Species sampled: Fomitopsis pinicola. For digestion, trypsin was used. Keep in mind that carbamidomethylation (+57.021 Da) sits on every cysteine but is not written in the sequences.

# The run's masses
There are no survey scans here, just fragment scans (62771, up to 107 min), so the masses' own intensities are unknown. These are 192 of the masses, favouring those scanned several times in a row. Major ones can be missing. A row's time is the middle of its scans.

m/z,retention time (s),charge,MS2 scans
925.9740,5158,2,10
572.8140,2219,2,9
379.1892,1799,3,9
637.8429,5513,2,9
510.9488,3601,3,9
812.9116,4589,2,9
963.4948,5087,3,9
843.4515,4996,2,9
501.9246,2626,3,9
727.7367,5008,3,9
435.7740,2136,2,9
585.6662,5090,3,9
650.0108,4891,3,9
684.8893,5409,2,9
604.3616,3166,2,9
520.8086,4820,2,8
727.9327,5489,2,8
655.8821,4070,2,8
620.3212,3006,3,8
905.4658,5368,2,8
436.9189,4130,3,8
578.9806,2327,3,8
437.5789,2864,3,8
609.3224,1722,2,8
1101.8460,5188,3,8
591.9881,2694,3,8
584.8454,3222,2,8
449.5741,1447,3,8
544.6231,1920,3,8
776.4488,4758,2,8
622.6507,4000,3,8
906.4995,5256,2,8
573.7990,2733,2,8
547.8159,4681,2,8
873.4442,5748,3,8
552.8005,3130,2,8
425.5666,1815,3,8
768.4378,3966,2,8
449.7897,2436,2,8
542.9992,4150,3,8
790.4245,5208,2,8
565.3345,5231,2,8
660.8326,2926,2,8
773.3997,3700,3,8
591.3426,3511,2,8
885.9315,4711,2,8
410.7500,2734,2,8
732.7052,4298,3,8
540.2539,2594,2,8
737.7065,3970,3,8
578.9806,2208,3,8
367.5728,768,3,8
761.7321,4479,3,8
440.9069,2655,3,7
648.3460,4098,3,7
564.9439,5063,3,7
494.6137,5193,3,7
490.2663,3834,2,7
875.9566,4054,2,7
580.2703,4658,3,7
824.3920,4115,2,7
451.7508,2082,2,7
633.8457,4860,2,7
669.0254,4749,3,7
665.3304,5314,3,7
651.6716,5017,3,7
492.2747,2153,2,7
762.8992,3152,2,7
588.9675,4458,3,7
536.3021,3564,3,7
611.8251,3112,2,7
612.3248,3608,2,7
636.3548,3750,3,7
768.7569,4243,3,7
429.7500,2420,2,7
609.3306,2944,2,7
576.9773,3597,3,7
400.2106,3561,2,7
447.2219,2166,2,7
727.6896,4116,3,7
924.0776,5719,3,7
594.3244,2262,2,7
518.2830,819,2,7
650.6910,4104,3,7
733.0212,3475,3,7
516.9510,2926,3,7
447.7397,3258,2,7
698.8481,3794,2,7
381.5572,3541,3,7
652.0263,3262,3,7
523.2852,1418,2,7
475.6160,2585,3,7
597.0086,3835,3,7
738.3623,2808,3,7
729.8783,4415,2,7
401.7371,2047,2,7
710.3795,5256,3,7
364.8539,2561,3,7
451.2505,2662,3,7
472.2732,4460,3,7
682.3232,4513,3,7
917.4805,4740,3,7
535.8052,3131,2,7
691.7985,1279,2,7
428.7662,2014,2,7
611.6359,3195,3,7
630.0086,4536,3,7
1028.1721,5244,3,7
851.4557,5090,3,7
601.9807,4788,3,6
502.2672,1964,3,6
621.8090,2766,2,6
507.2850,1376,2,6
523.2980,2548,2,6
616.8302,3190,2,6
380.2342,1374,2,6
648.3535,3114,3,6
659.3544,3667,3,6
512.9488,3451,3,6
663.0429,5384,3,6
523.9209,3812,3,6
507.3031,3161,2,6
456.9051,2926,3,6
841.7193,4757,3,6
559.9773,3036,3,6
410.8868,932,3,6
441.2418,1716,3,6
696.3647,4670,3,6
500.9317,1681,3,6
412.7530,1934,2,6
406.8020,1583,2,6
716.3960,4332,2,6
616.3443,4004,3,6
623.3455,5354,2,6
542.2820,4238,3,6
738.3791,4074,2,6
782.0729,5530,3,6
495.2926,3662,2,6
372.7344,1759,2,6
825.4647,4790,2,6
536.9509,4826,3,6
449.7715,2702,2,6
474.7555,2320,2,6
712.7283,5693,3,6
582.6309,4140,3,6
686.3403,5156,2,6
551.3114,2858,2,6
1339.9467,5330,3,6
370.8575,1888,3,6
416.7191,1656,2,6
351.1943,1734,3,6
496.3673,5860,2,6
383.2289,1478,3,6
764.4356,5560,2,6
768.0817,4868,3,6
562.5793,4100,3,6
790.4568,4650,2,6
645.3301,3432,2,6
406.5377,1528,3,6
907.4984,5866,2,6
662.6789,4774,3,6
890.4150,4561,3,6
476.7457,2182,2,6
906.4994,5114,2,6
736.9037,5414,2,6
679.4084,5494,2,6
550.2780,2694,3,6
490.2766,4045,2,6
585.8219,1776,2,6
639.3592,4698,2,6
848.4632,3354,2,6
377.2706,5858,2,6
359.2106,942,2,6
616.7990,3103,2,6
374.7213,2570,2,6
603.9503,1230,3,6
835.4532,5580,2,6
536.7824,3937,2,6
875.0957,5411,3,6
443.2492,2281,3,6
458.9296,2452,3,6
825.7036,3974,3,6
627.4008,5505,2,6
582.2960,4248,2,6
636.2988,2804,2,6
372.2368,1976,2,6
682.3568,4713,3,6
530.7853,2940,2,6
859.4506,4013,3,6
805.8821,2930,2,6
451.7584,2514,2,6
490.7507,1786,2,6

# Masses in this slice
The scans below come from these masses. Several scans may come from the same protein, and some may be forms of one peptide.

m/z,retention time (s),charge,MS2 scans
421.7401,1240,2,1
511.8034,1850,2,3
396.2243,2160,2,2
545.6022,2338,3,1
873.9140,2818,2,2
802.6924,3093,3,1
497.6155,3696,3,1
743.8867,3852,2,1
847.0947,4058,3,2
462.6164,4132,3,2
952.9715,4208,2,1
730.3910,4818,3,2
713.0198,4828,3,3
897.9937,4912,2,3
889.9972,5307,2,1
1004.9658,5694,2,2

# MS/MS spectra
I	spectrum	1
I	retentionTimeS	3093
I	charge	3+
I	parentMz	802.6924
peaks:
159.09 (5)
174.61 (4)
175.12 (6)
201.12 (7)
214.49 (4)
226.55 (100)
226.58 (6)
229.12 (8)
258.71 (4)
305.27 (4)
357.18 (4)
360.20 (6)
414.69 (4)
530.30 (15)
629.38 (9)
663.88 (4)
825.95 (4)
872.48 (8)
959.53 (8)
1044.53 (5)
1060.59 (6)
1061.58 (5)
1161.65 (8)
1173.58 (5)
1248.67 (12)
Suggested sequence: MDVREEDQETEGDGWVAVGQR [90%]
Protein: AMP-dependent synthetase/ligase domain-containing protein (FOMPIDRAFT_1023925, S8FPD4, Fomitopsis schrenkii)
Interpreted peaks: y5 at 530.30, y6 at 629.38, y8 at 872.48, y1 at 175.12, y3 at 360.20, y10 at 1044.53, immonium W at 159.09, y11 at 1173.58

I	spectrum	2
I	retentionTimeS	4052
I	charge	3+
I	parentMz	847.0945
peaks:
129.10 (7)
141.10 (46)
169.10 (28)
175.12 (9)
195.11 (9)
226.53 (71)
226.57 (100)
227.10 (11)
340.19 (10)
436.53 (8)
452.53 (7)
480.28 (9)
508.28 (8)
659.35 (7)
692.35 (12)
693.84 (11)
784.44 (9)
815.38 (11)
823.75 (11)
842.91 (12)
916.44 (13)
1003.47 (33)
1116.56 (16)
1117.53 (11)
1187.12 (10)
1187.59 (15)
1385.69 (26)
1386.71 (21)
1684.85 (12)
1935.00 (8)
Suggested sequence: APPELYALGQNPTAISSHAFNANR [90%]
Protein: Actin-related protein 2/3 complex subunit (FOMPIDRAFT_126100, S8EIM7, Fomitopsis schrenkii)
Interpreted peaks: a2 at 141.10, y9 at 1003.47, b2 at 169.10, y13 at 1385.69, y10 at 1116.56, y11 at 1187.59, y8 at 916.44, y6 at 692.35, y16++ at 842.91, PE internal at 227.10, y1 at 175.12, PP internal at 195.11, a5 at 480.28, b5 at 508.28

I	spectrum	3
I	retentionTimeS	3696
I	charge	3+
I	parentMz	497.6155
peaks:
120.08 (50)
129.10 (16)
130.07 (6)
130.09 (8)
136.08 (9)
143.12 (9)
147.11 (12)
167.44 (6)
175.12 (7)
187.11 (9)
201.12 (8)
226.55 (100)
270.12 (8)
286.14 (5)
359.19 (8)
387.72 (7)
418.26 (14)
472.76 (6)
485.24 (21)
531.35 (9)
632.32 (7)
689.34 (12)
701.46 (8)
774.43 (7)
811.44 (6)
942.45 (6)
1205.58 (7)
Suggested sequence: DRAAAFGTGLILSAK [99%]
Protein: AMP-dependent synthetase/ligase domain-containing protein (FOMPIDRAFT_1023925, S8FPD4, Fomitopsis schrenkii)
Interpreted peaks: immonium F at 120.08, b5 at 485.24, y1-H2O at 129.10, y4 at 418.26, y1 at 147.11, b7 at 689.34, y5 at 531.35, y7 at 701.46, y2-NH3 at 201.12, y1-NH3 at 130.09

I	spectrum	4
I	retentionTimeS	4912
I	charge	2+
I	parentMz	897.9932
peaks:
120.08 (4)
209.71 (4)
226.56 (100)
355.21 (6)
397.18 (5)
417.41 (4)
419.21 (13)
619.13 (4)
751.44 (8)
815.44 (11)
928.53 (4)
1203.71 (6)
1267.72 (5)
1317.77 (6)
Suggested sequence: AAISAGGPIELPSLVPM[Oxidation]R [60%]
Protein: AMP-dependent synthetase/ligase domain-containing protein (FOMPIDRAFT_1023925, S8FPD4, Fomitopsis schrenkii), if the peptide is right
Interpreted peaks: y3 at 419.21, y7 at 815.44, y11-CH4SO at 1203.71, y3-CH4SO at 355.21, y11 at 1267.72, y8 at 928.53

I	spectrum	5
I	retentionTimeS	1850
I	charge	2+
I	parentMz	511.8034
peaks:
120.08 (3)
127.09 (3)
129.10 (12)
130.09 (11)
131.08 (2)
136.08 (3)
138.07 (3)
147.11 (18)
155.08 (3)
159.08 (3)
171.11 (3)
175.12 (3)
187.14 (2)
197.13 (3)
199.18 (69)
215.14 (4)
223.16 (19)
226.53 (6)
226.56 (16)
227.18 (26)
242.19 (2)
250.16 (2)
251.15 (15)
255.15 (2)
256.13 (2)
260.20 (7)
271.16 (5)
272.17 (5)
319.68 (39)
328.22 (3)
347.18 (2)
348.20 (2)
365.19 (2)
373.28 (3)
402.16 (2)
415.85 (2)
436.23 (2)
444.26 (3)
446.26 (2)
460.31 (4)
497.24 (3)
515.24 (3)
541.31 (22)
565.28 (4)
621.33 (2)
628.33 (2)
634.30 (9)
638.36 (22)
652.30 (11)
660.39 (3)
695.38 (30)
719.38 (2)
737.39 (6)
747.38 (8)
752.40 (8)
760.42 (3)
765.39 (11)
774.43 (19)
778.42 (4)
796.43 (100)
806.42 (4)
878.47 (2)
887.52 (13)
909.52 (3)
Suggested sequence: LITGPPATPR [99%]
Protein: AMP-dependent synthetase/ligase domain-containing protein (FOMPIDRAFT_1023925, S8FPD4, Fomitopsis schrenkii)
Interpreted peaks: y8 at 796.43, a2 at 199.18, y6++ at 319.68, y7 at 695.38, b2 at 227.18, y6 at 638.36, y5 at 541.31, y2 at 272.17, y5++ at 271.16, IT internal at 215.14, y8-H2O at 778.42, IT-H2O internal at 197.13, GP internal at 155.08, y4 at 444.26, y9 at 909.52, TG internal at 159.08, y1 at 175.12, b3 at 328.22, GP-CO internal at 127.09, IT-CO internal at 187.14, TG-CO internal at 131.08, y2-NH3 at 255.15, y6-NH3 at 621.33, TGP internal at 256.13, y7++ at 348.20, y9-H2O++ at 446.26
Probable second peptide in the scan: HLNAESLLK, charge 2, m/z 512.79; its peaks: y1 at 147.11, b2 at 251.15, y2 at 260.20, b3 at 365.19, y3 at 373.28, b4 at 436.23, y4 at 460.31, b5 at 565.28, b6 at 652.30, y6 at 660.39, b7 at 765.39, y7 at 774.43, b8 at 878.47, y8 at 887.52

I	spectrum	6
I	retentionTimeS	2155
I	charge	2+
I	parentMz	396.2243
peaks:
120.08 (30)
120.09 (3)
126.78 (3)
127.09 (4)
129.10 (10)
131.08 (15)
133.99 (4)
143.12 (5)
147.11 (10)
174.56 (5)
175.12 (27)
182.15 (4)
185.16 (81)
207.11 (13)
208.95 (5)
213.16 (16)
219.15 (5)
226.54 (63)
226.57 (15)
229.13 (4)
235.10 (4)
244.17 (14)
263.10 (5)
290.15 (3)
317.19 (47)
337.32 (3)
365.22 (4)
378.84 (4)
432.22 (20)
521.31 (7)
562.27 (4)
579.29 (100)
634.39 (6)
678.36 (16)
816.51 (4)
Suggested sequence: LVFDAAR [98%]
Protein: AMP-dependent synthetase/ligase domain-containing protein (FOMPIDRAFT_1023925, S8FPD4, Fomitopsis schrenkii)
Interpreted peaks: y5 at 579.29, a2 at 185.16, y3 at 317.19, immonium F at 120.08, y1 at 175.12, y4 at 432.22, y6 at 678.36, b2 at 213.16, FD internal at 263.10, y5-NH3 at 562.27, y2-NH3 at 229.13, y5++ at 290.15

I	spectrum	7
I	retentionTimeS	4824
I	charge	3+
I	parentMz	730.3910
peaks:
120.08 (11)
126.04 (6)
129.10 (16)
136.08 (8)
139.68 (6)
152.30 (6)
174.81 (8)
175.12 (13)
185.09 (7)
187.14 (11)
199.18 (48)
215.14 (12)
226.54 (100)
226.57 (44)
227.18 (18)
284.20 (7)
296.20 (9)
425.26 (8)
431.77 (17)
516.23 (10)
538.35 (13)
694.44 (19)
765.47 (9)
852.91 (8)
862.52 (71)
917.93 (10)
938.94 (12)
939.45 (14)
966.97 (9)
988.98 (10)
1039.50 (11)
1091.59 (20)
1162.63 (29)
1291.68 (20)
Suggested sequence: LLGVDDTAIEAGGDPAGVLHIR [99%]
Protein: AMP-dependent synthetase/ligase domain-containing protein (FOMPIDRAFT_1023925, S8FPD4, Fomitopsis schrenkii)
Interpreted peaks: y8 at 862.52, a2 at 199.18, y12 at 1162.63, y13 at 1291.68, y11 at 1091.59, y6 at 694.44, b2 at 227.18, y8++ at 431.77, y1 at 175.12, y4 at 538.35, y7 at 765.47, y3 at 425.26, b3 at 284.20

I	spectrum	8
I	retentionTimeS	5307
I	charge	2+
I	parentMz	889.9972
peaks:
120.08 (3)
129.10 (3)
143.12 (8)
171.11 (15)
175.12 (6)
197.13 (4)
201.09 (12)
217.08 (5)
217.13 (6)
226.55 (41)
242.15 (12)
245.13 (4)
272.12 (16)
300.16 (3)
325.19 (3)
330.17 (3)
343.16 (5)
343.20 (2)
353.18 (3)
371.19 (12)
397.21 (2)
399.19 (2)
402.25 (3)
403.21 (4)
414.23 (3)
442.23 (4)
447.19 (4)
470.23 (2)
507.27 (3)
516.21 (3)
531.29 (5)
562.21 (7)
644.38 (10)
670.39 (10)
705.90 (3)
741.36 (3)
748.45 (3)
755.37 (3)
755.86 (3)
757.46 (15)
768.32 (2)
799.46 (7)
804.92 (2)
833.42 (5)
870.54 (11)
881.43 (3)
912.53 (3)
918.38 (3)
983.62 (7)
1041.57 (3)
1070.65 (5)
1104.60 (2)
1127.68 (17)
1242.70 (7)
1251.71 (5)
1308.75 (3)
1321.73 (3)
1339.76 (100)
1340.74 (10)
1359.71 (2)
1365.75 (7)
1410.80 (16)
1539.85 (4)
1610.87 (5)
Suggested sequence: AAISAGGPIELPSLVPMR [90%]
Protein: AMP-dependent synthetase/ligase domain-containing protein (FOMPIDRAFT_1023925, S8FPD4, Fomitopsis schrenkii)
Interpreted peaks: y13 at 1365.75, y7 at 799.46, y1 at 175.12, y11 at 1251.71, y3 at 403.21, y9 at 1041.57, b5 at 414.23, y8 at 912.53, b4-H2O at 325.19, y12 at 1308.75
Probable second peptide in the scan: AVAEAPDGSLILLENLR, charge 2, m/z 890.99; its peaks: b2 at 171.11, b3 at 242.15, b4 at 371.19, y3 at 402.25, y4 at 531.29, y5 at 644.38, y6 at 757.46, y7 at 870.54, y8 at 983.62, y10 at 1127.68, y11 at 1242.70, y12 at 1339.76, y13 at 1410.80, y15 at 1610.87

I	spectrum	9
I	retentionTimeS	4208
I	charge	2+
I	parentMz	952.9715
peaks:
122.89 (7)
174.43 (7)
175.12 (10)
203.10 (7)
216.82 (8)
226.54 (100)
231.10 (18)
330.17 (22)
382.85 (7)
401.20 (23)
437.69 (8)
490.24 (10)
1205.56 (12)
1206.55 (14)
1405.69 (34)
Suggested sequence: TEVAVSLNSNDATIWER [90%]
Protein: Actin-related protein 2/3 complex subunit (FOMPIDRAFT_126100, S8EIM7, Fomitopsis schrenkii)
Interpreted peaks: y12 at 1405.69, b4 at 401.20, b3 at 330.17, b2 at 231.10, y10 at 1205.56, y3 at 490.24, y1 at 175.12, a2 at 203.10

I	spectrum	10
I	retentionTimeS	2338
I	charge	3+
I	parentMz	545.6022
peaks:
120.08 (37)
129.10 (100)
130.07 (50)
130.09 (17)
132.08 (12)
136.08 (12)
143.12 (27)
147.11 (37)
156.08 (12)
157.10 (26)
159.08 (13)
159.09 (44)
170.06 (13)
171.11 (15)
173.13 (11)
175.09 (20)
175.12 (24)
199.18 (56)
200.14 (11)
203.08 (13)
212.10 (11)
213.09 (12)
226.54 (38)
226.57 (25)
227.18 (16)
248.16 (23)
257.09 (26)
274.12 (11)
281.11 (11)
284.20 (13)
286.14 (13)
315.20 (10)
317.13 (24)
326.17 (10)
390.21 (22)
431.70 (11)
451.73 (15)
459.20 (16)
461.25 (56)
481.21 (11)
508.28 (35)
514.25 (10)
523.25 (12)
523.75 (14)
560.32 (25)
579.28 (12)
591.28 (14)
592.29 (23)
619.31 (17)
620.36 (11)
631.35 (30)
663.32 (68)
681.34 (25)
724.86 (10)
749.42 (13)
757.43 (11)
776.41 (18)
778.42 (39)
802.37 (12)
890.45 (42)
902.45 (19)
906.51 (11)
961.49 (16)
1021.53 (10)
Suggested sequence: WSPNEDKFAVASGAR [99%]
Protein: Actin-related protein 2/3 complex subunit (FOMPIDRAFT_126100, S8EIM7, Fomitopsis schrenkii)
Interpreted peaks: y5 at 461.25, immonium W at 159.09, y8 at 778.42, immonium F at 120.08, y7 at 631.35, y13++ at 681.34, y6 at 560.32, y1 at 175.12, y4 at 390.21, b10-NH3++ at 579.28, y9 at 906.51, b2 at 274.12, y14++ at 724.86, y10 at 1021.53

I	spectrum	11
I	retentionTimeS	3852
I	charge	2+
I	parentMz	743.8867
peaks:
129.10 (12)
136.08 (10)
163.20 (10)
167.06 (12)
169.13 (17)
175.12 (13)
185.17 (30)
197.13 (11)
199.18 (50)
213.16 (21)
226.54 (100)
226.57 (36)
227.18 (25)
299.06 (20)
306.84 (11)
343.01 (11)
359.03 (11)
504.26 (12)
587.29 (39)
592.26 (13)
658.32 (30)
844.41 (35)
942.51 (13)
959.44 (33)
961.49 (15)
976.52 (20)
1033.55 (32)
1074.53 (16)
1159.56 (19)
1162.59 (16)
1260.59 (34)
Suggested sequence: LITSIDWAPNSNR [99%]
Protein: Actin-related protein 2/3 complex subunit (FOMPIDRAFT_126100, S8EIM7, Fomitopsis schrenkii)
Interpreted peaks: a2 at 199.18, y5 at 587.29, y7 at 844.41, y11 at 1260.59, y8 at 959.44, y6 at 658.32, b2 at 227.18, y10 at 1159.56, y1 at 175.12

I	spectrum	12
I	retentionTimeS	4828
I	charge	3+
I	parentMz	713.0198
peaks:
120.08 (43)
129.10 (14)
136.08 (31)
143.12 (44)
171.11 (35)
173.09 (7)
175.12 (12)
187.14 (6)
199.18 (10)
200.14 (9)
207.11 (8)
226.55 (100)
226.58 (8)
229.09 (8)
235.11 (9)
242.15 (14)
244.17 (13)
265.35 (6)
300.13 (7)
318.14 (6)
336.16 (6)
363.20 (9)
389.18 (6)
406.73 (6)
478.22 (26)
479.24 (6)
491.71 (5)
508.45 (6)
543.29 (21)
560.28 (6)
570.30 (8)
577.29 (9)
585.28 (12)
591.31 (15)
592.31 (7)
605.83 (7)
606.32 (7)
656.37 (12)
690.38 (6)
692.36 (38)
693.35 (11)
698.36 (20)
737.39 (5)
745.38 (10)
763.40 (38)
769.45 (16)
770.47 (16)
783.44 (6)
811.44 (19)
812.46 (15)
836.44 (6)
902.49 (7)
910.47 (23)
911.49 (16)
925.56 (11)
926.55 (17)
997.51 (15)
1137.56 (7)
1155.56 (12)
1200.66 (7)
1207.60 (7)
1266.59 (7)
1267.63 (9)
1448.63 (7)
Suggested sequence: AVAYTAIYEGTSFATLDSTR [99%]
Protein: AMP-dependent synthetase/ligase domain-containing protein (FOMPIDRAFT_1023925, S8FPD4, Fomitopsis schrenkii)
Interpreted peaks: a2 at 143.12, immonium F at 120.08, y7 at 763.40, y6 at 692.36, b2 at 171.11, immonium Y at 136.08, y4 at 478.22, y8 at 910.47, y5 at 591.31, y9 at 997.51, b3 at 242.15, y1 at 175.12, y11 at 1155.56, y7-H2O at 745.38, b6 at 577.29, y3 at 363.20, AY internal at 235.11, AY-CO internal at 207.11, TA internal at 173.09, y12-H2O at 1266.59, y11-H2O at 1137.56, AYT-H2O internal at 318.14, b7 at 690.38, AYT internal at 336.16
Probable second peptide in the scan: HGYINLLVNNAGVLLGNQPK, charge 3, m/z 712.06; its peaks: y2 at 244.17, y5 at 543.29, b5 at 585.28, y6 at 656.37, b6 at 698.36, y7 at 769.45, b7 at 811.44

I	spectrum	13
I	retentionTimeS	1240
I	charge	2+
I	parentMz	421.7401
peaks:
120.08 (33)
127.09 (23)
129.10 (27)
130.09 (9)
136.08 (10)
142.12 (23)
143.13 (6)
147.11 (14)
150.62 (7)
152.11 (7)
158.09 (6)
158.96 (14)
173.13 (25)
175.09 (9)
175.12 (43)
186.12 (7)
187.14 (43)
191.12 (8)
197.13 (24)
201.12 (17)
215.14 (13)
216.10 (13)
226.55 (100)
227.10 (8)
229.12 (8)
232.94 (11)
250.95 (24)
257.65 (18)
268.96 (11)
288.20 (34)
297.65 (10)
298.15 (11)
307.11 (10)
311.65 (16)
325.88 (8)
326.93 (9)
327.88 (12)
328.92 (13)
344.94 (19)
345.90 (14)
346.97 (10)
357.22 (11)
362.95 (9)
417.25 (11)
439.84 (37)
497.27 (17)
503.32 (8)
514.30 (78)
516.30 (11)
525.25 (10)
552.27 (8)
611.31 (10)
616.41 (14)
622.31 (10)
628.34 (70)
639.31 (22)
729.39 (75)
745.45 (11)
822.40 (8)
Suggested sequence: ITNPELR [95%]
Protein: AMP-dependent synthetase/ligase domain-containing protein (FOMPIDRAFT_1023925, S8FPD4, Fomitopsis schrenkii)
Interpreted peaks: y4 at 514.30, y6 at 729.39, y5 at 628.34, y1 at 175.12, a2 at 187.14, y2 at 288.20, b2-H2O at 197.13, y4++ at 257.65, y4-NH3 at 497.27, b2 at 215.14, y3 at 417.25, y5-NH3 at 611.31, y1-NH3 at 158.09

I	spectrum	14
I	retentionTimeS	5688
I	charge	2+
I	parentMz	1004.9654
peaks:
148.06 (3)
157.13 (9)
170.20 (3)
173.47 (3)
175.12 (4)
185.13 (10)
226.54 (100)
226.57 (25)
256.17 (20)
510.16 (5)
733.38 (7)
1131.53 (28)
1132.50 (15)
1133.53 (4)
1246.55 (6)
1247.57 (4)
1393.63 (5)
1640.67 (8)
Suggested sequence: AIAICSFDPEGDWWVSR [99%]
Protein: Actin-related protein 2/3 complex subunit (FOMPIDRAFT_126100, S8EIM7, Fomitopsis schrenkii)
Interpreted peaks: y9 at 1131.53, b3 at 256.17, b2 at 185.13, a2 at 157.13, y13 at 1640.67, y5 at 733.38, y10 at 1246.55, y11 at 1393.63, y1 at 175.12

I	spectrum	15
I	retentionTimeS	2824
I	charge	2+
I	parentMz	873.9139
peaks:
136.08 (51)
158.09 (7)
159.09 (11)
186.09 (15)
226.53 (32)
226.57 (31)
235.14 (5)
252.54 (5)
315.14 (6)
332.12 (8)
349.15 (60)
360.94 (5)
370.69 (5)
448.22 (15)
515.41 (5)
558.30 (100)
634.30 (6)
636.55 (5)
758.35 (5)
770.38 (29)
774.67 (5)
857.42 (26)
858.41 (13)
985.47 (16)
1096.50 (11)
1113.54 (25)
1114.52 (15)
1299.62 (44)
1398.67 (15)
Suggested sequence: NAYVWQQSPDPQTGR [99%]
Protein: Actin-related protein 2/3 complex subunit (FOMPIDRAFT_126100, S8EIM7, Fomitopsis schrenkii)
Interpreted peaks: y5 at 558.30, b3 at 349.15, immonium Y at 136.08, y11 at 1299.62, y7 at 770.38, y8 at 857.42, y10 at 1113.54, y9 at 985.47, b2 at 186.09, y12 at 1398.67, b4 at 448.22, y10-NH3 at 1096.50, immonium W at 159.09, b3-NH3 at 332.12, a2 at 158.09, b5 at 634.30

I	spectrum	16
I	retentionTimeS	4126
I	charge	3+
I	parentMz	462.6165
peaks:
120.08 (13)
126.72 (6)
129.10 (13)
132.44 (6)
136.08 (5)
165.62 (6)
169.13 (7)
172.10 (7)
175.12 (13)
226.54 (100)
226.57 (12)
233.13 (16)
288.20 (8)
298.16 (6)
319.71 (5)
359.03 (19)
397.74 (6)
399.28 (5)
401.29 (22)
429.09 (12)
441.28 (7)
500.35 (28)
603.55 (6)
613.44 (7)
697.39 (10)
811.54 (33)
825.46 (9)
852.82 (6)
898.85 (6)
Suggested sequence: M[Oxidation]IWKPTLVLLR [99%]
Protein: Actin-related protein 2/3 complex subunit (FOMPIDRAFT_126100, S8EIM7, Fomitopsis schrenkii)
Interpreted peaks: y7 at 811.54, y4 at 500.35, y3 at 401.29, a2 at 233.13, y1 at 175.12, y2 at 288.20, y5 at 613.44, precursor-CH4SO+++ at 441.28

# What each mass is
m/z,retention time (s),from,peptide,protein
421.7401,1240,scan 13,ITNPELR,AMP-dependent synthetase/ligase domain-containing protein (S8FPD4)
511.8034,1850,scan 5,LITGPPATPR,AMP-dependent synthetase/ligase domain-containing protein (S8FPD4)
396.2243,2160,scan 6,LVFDAAR,AMP-dependent synthetase/ligase domain-containing protein (S8FPD4)
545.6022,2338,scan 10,WSPNEDKFAVASGAR,Actin-related protein 2/3 complex subunit (S8EIM7)
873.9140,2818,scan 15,NAYVWQQSPDPQTGR,Actin-related protein 2/3 complex subunit (S8EIM7)
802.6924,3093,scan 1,MDVREEDQETEGDGWVAVGQR,AMP-dependent synthetase/ligase domain-containing protein (S8FPD4)
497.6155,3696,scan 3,DRAAAFGTGLILSAK,AMP-dependent synthetase/ligase domain-containing protein (S8FPD4)
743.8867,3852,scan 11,LITSIDWAPNSNR,Actin-related protein 2/3 complex subunit (S8EIM7)
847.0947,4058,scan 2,APPELYALGQNPTAISSHAFNANR,Actin-related protein 2/3 complex subunit (S8EIM7)
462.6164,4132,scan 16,M[Oxidation]IWKPTLVLLR,Actin-related protein 2/3 complex subunit (S8EIM7)
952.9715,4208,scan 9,TEVAVSLNSNDATIWER,Actin-related protein 2/3 complex subunit (S8EIM7)
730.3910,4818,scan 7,LLGVDDTAIEAGGDPAGVLHIR,AMP-dependent synthetase/ligase domain-containing protein (S8FPD4)
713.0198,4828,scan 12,AVAYTAIYEGTSFATLDSTR,AMP-dependent synthetase/ligase domain-containing protein (S8FPD4)
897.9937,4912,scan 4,AAISAGGPIELPSLVPM[Oxidation]R (uncertain),"AMP-dependent synthetase/ligase domain-containing protein (S8FPD4), if the peptide is right"
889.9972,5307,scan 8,AAISAGGPIELPSLVPMR,AMP-dependent synthetase/ligase domain-containing protein (S8FPD4)
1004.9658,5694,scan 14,AIAICSFDPEGDWWVSR,Actin-related protein 2/3 complex subunit (S8EIM7)

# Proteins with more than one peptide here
- Scans 1, 3, 5, 6, 7, 8, 12 and 13: 8 peptides of AMP-dependent synthetase/ligase domain-containing protein (FOMPIDRAFT_1023925, S8FPD4, Fomitopsis schrenkii). These scans cover residues 100-121, 304-333, 410-416, 429-446, 513-534 and 545-565 of its 581 residues. Scan 4 may belong here too.
- Scans 2, 9, 10, 11, 14, 15 and 16: 7 peptides of Actin-related protein 2/3 complex subunit (FOMPIDRAFT_126100, S8EIM7, Fomitopsis schrenkii). These scans cover residues 2-42, 59-71, 80-105 and 115-146 of its 411 residues.